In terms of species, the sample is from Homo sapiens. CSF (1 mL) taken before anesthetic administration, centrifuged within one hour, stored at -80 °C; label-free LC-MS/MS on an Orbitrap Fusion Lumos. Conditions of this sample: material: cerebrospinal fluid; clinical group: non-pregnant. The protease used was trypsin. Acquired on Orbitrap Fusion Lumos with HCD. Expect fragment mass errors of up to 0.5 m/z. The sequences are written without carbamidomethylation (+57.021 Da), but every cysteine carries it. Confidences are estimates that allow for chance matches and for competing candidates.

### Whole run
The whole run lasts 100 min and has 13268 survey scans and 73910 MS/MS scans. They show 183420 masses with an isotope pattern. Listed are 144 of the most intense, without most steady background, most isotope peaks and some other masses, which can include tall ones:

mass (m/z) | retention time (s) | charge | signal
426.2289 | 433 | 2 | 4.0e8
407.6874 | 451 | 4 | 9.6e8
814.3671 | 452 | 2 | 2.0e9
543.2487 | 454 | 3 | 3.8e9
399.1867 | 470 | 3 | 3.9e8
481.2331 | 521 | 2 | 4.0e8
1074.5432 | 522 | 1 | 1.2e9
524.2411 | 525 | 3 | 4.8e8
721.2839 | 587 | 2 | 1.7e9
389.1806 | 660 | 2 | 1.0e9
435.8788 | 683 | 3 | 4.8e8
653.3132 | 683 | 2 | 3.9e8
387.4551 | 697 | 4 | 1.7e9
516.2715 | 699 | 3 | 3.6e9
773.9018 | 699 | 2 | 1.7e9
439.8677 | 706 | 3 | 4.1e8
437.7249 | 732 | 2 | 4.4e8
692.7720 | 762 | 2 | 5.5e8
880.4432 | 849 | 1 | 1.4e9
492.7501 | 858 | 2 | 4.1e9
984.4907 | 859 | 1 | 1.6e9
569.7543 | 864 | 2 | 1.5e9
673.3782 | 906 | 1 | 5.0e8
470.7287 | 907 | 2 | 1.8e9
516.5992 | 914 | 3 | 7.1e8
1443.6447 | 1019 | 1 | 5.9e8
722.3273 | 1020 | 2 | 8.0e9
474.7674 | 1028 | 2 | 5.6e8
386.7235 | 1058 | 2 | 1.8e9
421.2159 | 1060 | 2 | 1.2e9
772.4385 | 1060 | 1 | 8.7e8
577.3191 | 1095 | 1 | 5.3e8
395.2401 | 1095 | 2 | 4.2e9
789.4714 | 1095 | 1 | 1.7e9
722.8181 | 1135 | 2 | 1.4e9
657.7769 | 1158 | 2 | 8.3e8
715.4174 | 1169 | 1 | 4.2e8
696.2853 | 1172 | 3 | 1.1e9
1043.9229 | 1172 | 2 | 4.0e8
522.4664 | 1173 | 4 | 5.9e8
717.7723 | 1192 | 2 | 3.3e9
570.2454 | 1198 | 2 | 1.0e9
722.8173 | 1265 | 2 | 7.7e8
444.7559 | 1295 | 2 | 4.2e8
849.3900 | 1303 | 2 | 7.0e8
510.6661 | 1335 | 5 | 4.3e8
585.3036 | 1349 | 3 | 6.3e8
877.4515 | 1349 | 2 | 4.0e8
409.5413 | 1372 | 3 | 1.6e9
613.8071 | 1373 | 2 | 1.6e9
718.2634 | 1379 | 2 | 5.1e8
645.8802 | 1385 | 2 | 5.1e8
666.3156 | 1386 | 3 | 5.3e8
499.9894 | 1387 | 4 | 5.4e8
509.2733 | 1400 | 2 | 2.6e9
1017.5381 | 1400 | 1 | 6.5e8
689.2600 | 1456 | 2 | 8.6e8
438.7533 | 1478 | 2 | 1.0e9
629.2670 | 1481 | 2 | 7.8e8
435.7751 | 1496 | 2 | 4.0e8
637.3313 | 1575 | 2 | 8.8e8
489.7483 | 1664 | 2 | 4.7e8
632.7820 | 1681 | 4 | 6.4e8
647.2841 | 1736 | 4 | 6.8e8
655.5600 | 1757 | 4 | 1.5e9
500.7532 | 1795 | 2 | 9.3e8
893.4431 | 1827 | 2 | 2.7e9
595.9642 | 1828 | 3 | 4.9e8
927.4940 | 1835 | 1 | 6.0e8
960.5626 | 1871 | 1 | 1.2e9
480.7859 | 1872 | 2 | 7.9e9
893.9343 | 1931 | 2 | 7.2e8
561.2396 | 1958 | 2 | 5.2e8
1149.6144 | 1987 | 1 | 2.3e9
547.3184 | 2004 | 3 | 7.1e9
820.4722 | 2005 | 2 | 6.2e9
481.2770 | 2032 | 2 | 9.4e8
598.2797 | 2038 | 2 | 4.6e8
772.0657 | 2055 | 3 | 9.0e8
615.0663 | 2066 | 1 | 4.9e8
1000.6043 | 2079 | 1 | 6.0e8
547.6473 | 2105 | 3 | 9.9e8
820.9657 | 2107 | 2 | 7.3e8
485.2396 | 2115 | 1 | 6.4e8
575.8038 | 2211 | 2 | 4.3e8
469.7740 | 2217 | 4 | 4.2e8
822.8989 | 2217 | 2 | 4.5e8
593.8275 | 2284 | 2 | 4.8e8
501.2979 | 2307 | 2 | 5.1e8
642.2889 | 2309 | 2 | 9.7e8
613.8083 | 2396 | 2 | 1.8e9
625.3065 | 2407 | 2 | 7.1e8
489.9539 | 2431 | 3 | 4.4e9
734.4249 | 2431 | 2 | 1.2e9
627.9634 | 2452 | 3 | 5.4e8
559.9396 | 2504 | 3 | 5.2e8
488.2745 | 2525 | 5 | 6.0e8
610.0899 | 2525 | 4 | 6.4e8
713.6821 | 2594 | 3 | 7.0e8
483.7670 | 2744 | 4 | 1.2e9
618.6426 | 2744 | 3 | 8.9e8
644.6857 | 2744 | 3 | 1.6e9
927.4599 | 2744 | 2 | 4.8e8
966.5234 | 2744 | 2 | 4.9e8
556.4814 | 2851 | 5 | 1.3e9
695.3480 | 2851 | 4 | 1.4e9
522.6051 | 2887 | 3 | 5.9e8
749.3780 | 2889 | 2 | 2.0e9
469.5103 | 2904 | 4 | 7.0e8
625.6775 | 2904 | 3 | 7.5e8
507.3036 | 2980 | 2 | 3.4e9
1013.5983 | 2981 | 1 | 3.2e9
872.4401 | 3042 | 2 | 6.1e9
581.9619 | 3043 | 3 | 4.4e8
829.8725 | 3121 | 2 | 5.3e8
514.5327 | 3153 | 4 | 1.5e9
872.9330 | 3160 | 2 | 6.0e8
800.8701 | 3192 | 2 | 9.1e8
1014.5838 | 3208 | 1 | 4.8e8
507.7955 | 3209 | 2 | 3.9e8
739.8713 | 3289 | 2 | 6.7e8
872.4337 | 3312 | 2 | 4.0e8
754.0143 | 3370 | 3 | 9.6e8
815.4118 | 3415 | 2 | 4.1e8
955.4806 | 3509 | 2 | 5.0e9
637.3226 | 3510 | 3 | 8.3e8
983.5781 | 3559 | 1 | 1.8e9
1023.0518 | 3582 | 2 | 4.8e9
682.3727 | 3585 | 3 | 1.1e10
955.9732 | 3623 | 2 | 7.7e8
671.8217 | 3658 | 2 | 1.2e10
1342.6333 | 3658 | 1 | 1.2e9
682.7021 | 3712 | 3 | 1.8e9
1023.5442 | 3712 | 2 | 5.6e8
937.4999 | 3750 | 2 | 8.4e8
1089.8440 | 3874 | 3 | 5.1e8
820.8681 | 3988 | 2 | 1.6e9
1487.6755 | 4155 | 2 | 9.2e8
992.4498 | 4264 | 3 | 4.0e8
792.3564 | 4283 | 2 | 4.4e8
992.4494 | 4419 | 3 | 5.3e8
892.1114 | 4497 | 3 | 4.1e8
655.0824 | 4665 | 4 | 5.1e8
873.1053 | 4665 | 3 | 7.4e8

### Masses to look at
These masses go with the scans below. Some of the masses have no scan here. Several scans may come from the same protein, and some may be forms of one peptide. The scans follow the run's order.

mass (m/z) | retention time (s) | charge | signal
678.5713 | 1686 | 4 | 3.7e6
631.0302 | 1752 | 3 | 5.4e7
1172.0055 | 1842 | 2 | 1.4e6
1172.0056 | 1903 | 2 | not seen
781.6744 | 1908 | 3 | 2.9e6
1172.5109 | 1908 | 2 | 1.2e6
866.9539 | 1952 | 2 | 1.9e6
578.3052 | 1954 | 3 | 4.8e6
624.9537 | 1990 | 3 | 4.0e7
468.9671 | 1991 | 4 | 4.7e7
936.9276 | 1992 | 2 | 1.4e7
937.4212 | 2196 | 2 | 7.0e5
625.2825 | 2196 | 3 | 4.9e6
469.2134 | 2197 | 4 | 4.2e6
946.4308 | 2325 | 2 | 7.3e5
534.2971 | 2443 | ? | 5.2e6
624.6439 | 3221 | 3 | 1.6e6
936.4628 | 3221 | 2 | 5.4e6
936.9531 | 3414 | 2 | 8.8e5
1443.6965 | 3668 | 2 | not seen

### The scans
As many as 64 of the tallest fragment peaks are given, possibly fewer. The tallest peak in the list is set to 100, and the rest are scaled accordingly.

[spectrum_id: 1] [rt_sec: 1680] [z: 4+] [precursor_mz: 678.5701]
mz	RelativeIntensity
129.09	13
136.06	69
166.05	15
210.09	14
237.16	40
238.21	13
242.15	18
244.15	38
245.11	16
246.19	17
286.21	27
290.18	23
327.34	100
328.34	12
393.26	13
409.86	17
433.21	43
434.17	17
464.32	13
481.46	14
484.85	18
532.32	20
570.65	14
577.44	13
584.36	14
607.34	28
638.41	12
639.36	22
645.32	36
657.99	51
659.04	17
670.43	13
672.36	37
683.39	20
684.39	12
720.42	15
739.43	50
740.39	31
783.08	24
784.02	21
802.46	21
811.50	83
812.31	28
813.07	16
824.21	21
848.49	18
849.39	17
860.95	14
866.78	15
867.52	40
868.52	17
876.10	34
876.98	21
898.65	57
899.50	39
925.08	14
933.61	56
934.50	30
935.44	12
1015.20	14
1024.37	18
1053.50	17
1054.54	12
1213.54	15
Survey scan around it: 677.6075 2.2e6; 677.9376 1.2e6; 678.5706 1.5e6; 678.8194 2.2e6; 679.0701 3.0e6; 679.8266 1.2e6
First choice: IQKVDVYDEGSYTCSVQTQHEPK 99%
Protein: Limbic system-associated membrane protein (LSAMP, Q13449)
Fragment assignments: 244.15 is y2; 638.41 is y5; 739.43 is y6; 867.52 is y7; 1053.50 is y9; 1213.54 is y10; 607.34 is y10++; 657.99 is y11++; 783.08 is y13++; 811.50 is y14++; 876.10 is y15++; 933.61 is y16++; 1015.20 is y17++; 242.15 is b2; 584.36 is b5; 683.39 is b6; 481.46 is b8++; 129.09 is y1-H2O; 136.06 is Imm-Y; 684.39 is b6 isotope; 740.39 is y6 isotope; 868.52 is y7 isotope; 1054.54 is y9 isotope

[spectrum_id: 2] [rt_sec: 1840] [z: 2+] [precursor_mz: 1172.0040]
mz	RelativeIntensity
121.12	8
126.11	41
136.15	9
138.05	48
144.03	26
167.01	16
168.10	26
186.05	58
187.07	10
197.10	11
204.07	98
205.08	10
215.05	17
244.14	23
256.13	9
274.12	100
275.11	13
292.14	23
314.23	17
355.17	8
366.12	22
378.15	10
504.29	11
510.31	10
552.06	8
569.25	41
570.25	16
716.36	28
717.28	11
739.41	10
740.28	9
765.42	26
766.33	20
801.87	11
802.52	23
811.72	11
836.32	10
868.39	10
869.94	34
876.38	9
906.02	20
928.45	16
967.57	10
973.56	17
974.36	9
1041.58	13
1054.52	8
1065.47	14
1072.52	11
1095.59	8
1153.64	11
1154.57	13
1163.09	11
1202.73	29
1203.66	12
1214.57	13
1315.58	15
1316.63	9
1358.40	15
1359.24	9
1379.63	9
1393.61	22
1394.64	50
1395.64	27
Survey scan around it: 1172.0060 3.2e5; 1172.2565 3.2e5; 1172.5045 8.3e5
First choice: VDVYDEGSYTCSVQTQ[Deamidated]HEPK 50% / VDVYDEGSYTCSVQ[Deamidated]TQHEPK 50%
Same sequence; the site is what is uncertain.
Protein: Limbic system-associated membrane protein (LSAMP, Q13449)
Fragment assignments (first sequence): 244.14 is y2; 510.31 is y4; 868.39 is y7; 967.57 is y8; 1054.52 is y9; 1214.57 is y10; 1315.58 is y11; 876.38 is y15++; 215.05 is b2; 314.23 is b3; 355.17 is y3-H2O; 197.10 is b2-H2O; 1358.40 is b12-H2O; 1163.09 is precursor-H2O++; 136.15 is Imm-Y; 1316.63 is y11 isotope; 1359.24 is b12-H2O isotope

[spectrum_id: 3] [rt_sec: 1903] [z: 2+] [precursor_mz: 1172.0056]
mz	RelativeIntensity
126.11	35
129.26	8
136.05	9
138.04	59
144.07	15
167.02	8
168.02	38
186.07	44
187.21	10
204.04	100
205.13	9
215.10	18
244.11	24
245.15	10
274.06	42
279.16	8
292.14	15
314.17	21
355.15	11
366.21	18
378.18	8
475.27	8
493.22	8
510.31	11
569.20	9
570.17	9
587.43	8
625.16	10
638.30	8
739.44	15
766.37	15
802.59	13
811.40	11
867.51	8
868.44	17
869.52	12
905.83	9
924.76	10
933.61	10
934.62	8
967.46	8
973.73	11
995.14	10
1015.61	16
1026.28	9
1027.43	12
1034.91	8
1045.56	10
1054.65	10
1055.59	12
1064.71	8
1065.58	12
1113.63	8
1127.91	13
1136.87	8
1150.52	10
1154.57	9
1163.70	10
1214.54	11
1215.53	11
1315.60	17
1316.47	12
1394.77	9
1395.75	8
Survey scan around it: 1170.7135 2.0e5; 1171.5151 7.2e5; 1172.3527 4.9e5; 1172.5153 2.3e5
Against scan 1, this peptide measures about 368.25 Da lighter. Recurring here: scan 1's y2, y5, y6 and y17++.
First choice: VDVYDEGSYTCSVQ[Deamidated]TQHEPK 98%
Protein: Limbic system-associated membrane protein (LSAMP, Q13449)
Fragment assignments: 244.11 is y2; 510.31 is y4; 638.30 is y5; 739.44 is y6; 868.44 is y7; 967.46 is y8; 1054.65 is y9; 1214.54 is y10; 1315.60 is y11; 1015.61 is y17++; 215.10 is b2; 314.17 is b3; 493.22 is y4-NH3; 136.05 is Imm-Y; 869.52 is y7 isotope; 1316.47 is y11 isotope

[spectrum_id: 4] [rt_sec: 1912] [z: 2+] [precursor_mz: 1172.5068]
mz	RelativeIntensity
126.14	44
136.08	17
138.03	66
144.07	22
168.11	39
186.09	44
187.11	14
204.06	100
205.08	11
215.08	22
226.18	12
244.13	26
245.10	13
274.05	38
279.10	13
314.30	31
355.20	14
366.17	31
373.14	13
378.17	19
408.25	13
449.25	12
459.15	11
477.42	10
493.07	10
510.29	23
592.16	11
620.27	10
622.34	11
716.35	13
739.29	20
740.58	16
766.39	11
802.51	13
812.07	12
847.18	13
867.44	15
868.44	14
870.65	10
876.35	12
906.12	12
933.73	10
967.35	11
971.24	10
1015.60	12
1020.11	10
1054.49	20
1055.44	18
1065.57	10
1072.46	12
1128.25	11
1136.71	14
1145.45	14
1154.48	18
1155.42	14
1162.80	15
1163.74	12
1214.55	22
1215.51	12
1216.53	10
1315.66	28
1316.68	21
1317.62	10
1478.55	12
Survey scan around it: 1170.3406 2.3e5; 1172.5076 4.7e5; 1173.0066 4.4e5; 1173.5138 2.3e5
First choice: VDVYDEGSYTCSVQ[Deamidated]TQHEPK picked at isotope +1 70% / VDVYDEGSYTCSVQTQ[Deamidated]HEPK picked at isotope +1 15%
Protein: Limbic system-associated membrane protein (LSAMP, Q13449)
Fragment assignments (first sequence): 244.13 is y2; 373.14 is y3; 510.29 is y4; 739.29 is y6; 868.44 is y7; 967.35 is y8; 1054.49 is y9; 1214.55 is y10; 1315.66 is y11; 1478.55 is y12; 812.07 is y14++; 876.35 is y15++; 1015.60 is y17++; 215.08 is b2; 314.30 is b3; 592.16 is b5; 226.18 is y2-H2O; 355.20 is y3-H2O; 620.27 is y5-H2O; 459.15 is b4-H2O; 449.25 is a4; 136.08 is Imm-Y; 1215.51 is y10 isotope; 1316.68 is y11 isotope

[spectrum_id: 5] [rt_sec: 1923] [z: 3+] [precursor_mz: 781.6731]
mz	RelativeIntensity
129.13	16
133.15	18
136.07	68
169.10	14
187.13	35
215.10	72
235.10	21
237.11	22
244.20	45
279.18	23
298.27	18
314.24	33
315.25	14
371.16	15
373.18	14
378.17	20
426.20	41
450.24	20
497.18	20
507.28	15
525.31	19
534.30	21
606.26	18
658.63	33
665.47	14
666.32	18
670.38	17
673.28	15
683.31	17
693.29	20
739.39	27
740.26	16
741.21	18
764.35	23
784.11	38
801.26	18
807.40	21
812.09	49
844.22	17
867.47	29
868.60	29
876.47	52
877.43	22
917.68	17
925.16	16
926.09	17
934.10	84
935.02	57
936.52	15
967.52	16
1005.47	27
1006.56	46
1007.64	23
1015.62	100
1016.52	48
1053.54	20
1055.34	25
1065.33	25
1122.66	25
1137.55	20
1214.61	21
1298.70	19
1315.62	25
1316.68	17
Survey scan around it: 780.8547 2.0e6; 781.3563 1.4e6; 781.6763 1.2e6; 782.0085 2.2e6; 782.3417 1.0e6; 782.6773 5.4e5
Same neutral mass as scan 3, at another charge and at about the same time. The peaks in common include scan 3's b2, b3, y2, y6, y8, y10, y11 and y17++.
First choice: VDVYDEGSYTCSVQ[Deamidated]TQHEPK 65% / VDVYDEGSYTCSVQTQ[Deamidated]HEPK 30%
Same sequence; the site is what is uncertain.
Protein: Limbic system-associated membrane protein (LSAMP, Q13449)
Fragment assignments (first sequence): 244.20 is y2; 373.18 is y3; 739.39 is y6; 967.52 is y8; 1214.61 is y10; 1315.62 is y11; 658.63 is y11++; 812.09 is y14++; 876.47 is y15++; 934.10 is y16++; 1015.62 is y17++; 1065.33 is y18++; 1122.66 is y19++; 215.10 is b2; 314.24 is b3; 917.68 is b16++; 129.13 is y1-H2O; 867.47 is y15-H2O++; 1006.56 is y17-H2O++; 187.13 is a2; 693.29 is a6; 136.07 is Imm-Y; 740.26 is y6 isotope; 1316.68 is y11 isotope

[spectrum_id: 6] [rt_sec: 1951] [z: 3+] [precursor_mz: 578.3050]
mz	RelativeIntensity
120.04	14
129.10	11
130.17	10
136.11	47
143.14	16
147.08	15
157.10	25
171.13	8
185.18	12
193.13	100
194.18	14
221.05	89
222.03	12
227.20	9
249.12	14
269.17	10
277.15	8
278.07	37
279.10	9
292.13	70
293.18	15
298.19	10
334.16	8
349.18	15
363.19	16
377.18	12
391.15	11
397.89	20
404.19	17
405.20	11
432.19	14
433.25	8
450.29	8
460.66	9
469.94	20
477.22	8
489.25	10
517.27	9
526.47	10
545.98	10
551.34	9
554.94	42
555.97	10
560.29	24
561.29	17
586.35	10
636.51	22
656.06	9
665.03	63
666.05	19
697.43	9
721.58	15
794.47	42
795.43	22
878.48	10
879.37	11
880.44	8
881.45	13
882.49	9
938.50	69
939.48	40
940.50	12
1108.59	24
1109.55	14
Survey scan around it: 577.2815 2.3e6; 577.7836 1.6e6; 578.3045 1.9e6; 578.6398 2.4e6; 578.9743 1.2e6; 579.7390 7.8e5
First choice: GYAIGYGIGSPHAQTIK 99%
Protein: Neogenin (NEO1, Q92859)
Fragment assignments: 147.08 is y1; 489.25 is y4; 560.29 is y5; 697.43 is y6; 349.18 is y6++; 794.47 is y7; 881.45 is y8; 938.50 is y9; 469.94 is y9++; 526.47 is y10++; 1108.59 is y11; 554.94 is y11++; 636.51 is y12++; 665.03 is y13++; 721.58 is y14++; 221.05 is b2; 292.13 is b3; 129.10 is y1-H2O; 193.13 is a2; 377.18 is a4; 136.11 is Imm-Y; 882.49 is y8 isotope; 1109.55 is y11 isotope

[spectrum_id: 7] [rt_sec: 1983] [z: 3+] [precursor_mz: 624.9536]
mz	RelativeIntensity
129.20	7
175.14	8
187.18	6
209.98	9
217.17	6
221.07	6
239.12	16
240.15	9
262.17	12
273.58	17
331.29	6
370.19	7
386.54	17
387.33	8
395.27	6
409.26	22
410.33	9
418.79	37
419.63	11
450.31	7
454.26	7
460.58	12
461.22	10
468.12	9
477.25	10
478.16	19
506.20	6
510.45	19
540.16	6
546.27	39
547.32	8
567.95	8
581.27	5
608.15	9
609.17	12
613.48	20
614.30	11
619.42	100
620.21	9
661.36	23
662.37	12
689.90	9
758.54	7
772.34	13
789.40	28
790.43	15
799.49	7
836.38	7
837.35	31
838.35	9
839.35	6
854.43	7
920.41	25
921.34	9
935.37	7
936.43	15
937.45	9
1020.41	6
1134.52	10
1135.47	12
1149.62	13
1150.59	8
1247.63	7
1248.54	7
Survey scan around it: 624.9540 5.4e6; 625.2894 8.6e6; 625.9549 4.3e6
First choice: QQTHMLDVMQDHFSR 99%
Protein: Clusterin (CLU, P10909)
Fragment assignments: 175.14 is y1; 262.17 is y2; 409.26 is y3; 546.27 is y4; 273.58 is y4++; 661.36 is y5; 331.29 is y5++; 789.40 is y6; 395.27 is y6++; 920.41 is y7; 510.45 is y8++; 1134.52 is y9; 567.95 is y9++; 1247.63 is y10; 689.90 is y11++; 758.54 is y12++; 506.20 is y12+++; 370.19 is b6++; 854.43 is b7; 772.34 is y6-NH3; 239.12 is b2-H2O; 478.16 is b4-NH3; 836.38 is b7-H2O; 418.79 is b7-H2O++; 935.37 is b8-H2O; 936.43 is b8-NH3; 460.58 is y11+++ or y7++; 477.25 is b8++ or b4-H2O; 619.42 is precursor-H2O+++; 410.33 is y3 isotope; 547.32 is y4 isotope; 662.37 is y5 isotope; 790.43 is y6 isotope; 921.34 is y7 isotope; 937.45 is b8-NH3 isotope; 1248.54 is y10 isotope

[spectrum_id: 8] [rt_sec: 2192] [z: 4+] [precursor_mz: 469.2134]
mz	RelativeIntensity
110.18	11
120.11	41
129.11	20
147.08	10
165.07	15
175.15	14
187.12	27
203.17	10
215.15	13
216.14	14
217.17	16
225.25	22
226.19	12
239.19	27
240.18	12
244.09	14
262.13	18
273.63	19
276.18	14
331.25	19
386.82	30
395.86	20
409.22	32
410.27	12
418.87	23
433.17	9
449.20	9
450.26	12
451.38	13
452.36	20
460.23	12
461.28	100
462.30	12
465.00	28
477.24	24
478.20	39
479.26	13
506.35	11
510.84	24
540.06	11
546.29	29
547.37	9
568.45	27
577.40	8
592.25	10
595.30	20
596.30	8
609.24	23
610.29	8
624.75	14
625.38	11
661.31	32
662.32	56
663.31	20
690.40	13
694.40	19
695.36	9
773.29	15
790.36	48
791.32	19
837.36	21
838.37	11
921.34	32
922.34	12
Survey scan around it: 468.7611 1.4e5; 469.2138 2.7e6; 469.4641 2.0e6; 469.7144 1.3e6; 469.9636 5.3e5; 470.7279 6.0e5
Relative to scan 7, the neutral mass is about 0.99 Da heavier. Recurring here: that scan's y1, y2, y3, y4, y4++, y5, y8++ and y11++.
First choice: QQTHMLDVMQ[Deamidated]DHFSR 98%
Protein: Clusterin (CLU, P10909)
Fragment assignments: 175.15 is y1; 262.13 is y2; 409.22 is y3; 546.29 is y4; 273.63 is y4++; 661.31 is y5; 790.36 is y6; 395.86 is y6++; 921.34 is y7; 461.28 is y7++; 510.84 is y8++; 568.45 is y9++; 624.75 is y10++; 690.40 is y11++; 773.29 is y6-NH3; 478.20 is b4-NH3; 609.24 is b5-NH3; 418.87 is b7-H2O++; 477.24 is b8++ or b4-H2O; 465.00 is precursor-H2O++++; 110.18 is Imm-H; 120.11 is Imm-F; 410.27 is y3 isotope; 479.26 is b4-NH3 isotope; 547.37 is y4 isotope; 610.29 is b5-NH3 isotope; 791.32 is y6 isotope; 922.34 is y7 isotope

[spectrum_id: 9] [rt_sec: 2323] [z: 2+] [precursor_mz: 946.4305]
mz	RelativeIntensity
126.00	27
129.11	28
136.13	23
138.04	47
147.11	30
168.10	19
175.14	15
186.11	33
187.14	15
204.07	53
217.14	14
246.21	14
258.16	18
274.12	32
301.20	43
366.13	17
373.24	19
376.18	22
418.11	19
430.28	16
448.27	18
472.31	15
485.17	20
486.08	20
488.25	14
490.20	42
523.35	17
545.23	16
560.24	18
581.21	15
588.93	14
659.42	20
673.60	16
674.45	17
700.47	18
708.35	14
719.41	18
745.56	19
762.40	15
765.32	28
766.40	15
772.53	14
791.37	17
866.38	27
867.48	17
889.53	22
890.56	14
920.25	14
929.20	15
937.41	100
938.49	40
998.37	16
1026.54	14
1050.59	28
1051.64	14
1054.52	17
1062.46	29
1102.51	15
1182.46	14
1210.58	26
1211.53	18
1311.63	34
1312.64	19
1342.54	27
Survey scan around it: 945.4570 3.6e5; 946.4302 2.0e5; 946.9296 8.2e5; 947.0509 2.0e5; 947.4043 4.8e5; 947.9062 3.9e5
First choice: SDAGSYTCIATNQFGTAK 99%
Protein: Contactin-6 (CNTN6, Q9UQ52)
Fragment assignments: 147.11 is y1; 376.18 is y4; 523.35 is y5; 765.32 is y7; 866.38 is y8; 1050.59 is y10; 1210.58 is y11; 1311.63 is y12; 274.12 is b3; 418.11 is b5; 581.21 is b6; 1026.54 is b10; 129.11 is y1-H2O; 301.20 is y3-H2O; 175.14 is a2; 246.21 is a3; 998.37 is a10; 136.13 is Imm-Y; 766.40 is y7 isotope; 867.48 is y8 isotope; 1051.64 is y10 isotope; 1211.53 is y11 isotope; 1312.64 is y12 isotope

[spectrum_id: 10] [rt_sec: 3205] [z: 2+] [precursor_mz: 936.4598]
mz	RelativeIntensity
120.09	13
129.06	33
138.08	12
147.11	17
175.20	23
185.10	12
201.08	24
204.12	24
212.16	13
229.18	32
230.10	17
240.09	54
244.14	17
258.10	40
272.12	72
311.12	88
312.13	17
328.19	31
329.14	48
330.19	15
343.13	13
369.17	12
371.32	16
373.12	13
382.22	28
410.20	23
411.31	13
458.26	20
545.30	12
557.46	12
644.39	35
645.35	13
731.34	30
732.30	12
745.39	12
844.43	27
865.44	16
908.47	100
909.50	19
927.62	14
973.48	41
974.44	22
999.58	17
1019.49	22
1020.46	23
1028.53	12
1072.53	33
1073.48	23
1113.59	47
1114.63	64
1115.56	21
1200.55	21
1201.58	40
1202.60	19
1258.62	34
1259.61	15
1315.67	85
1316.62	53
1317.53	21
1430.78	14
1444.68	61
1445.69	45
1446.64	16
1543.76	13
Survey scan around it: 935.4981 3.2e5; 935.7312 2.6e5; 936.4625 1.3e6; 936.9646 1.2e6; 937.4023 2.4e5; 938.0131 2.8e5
First choice: EQAVEGGEVELSCLVPR 99%
Protein: Cell adhesion molecule 4 (CADM4, Q8NFZ8)
Fragment assignments: 175.20 is y1; 272.12 is y2; 371.32 is y3; 644.39 is y5; 731.34 is y6; 844.43 is y7; 973.48 is y8; 1072.53 is y9; 1201.58 is y10; 1258.62 is y11; 1315.67 is y12; 1444.68 is y13; 1543.76 is y14; 258.10 is b2; 329.14 is b3; 1028.53 is b10; 240.09 is b2-H2O; 311.12 is b3-H2O; 410.20 is b4-H2O; 1200.55 is a12; 927.62 is precursor-H2O++; 645.35 is y5 isotope; 732.30 is y6 isotope; 974.44 is y8 isotope; 1073.48 is y9 isotope; 1202.60 is y10 isotope; 1259.61 is y11 isotope; 1316.62 is y12 isotope; 1445.69 is y13 isotope

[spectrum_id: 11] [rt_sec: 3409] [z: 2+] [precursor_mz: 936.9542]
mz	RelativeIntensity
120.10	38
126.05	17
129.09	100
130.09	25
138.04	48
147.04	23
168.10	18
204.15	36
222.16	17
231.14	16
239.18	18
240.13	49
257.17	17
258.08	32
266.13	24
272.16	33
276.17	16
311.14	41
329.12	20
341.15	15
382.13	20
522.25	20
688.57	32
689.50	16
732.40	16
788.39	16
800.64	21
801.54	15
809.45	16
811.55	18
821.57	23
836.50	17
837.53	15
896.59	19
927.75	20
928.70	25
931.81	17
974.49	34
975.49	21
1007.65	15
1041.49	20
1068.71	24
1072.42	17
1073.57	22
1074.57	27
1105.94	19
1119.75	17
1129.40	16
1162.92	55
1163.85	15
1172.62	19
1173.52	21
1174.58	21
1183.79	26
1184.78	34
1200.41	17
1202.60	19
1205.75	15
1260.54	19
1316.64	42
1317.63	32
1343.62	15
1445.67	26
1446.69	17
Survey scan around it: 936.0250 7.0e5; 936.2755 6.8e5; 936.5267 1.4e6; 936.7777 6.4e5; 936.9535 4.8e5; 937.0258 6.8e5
First choice: no peptide assigned

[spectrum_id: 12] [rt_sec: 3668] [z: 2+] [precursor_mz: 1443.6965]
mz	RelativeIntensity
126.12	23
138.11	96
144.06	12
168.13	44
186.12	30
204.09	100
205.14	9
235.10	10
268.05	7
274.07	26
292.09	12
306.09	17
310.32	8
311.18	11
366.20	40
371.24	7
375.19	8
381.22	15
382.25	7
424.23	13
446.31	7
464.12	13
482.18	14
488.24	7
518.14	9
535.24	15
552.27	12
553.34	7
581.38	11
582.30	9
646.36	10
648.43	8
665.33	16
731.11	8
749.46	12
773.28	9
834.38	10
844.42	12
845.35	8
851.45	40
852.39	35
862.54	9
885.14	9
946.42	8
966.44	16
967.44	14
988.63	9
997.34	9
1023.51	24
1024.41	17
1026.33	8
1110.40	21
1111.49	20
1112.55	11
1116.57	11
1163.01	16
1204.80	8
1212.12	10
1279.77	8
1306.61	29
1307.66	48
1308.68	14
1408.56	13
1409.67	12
First choice: AYAASPTSITVTWETPVSGN[Deamidated]GEIQNYK picked at isotope +1 90%
Protein: Neogenin (NEO1, Q92859)
Fragment assignments: 310.32 is y2; 424.23 is y3; 552.27 is y4; 665.33 is y5; 851.45 is y7; 966.44 is y8; 1023.51 is y9; 1110.40 is y10; 1306.61 is y12; 1163.01 is y21++; 235.10 is b2; 306.09 is b3; 464.12 is b5; 749.46 is b8; 862.54 is b9; 292.09 is y2-H2O; 535.24 is y4-NH3; 446.31 is b5-H2O; 844.42 is b9-H2O; 946.42 is b10-NH3; 834.38 is a9 or y7-NH3; 1024.41 is y9 isotope

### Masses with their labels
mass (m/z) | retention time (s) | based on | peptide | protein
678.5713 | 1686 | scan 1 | IQKVDVYDEGSYTCSVQTQHEPK | LSAMP
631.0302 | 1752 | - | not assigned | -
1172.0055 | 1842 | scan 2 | VDVYDEGSYTCSVQTQ[Deamidated]HEPK (site uncertain) | LSAMP
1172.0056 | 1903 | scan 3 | VDVYDEGSYTCSVQ[Deamidated]TQHEPK | LSAMP
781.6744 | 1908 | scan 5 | VDVYDEGSYTCSVQ[Deamidated]TQHEPK (site uncertain) | LSAMP
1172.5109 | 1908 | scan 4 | VDVYDEGSYTCSVQ[Deamidated]TQHEPK picked at isotope +1 (uncertain) | LSAMP
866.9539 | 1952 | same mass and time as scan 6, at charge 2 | GYAIGYGIGSPHAQTIK | NEO1
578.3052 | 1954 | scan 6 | GYAIGYGIGSPHAQTIK | NEO1
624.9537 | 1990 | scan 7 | QQTHMLDVMQDHFSR | CLU
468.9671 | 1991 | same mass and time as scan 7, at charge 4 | QQTHMLDVMQDHFSR | CLU
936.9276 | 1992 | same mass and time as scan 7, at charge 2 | QQTHMLDVMQDHFSR | CLU
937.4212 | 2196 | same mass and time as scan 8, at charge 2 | QQTHMLDVMQ[Deamidated]DHFSR | CLU
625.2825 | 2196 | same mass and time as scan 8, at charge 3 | QQTHMLDVMQ[Deamidated]DHFSR | CLU
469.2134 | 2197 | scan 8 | QQTHMLDVMQ[Deamidated]DHFSR | CLU
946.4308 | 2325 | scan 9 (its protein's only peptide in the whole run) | SDAGSYTCIATNQFGTAK | CNTN6 (rests on one peptide)
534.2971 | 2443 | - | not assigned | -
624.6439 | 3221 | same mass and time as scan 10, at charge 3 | EQAVEGGEVELSCLVPR | CADM4
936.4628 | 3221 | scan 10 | EQAVEGGEVELSCLVPR | CADM4
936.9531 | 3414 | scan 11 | not assigned | -
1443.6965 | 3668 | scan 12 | AYAASPTSITVTWETPVSGN[Deamidated]GEIQNYK picked at isotope +1 | NEO1

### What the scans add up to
- Scans 1, 2, 3, 4 and 5: 2 peptides of Limbic system-associated membrane protein (LSAMP, Q13449). These scans cover residues 98-120 of its 338 residues.
- Scans 6 and 12: 2 peptides of Neogenin (NEO1, Q92859). These scans cover residues 547-573 and 770-786 of its 1461 residues.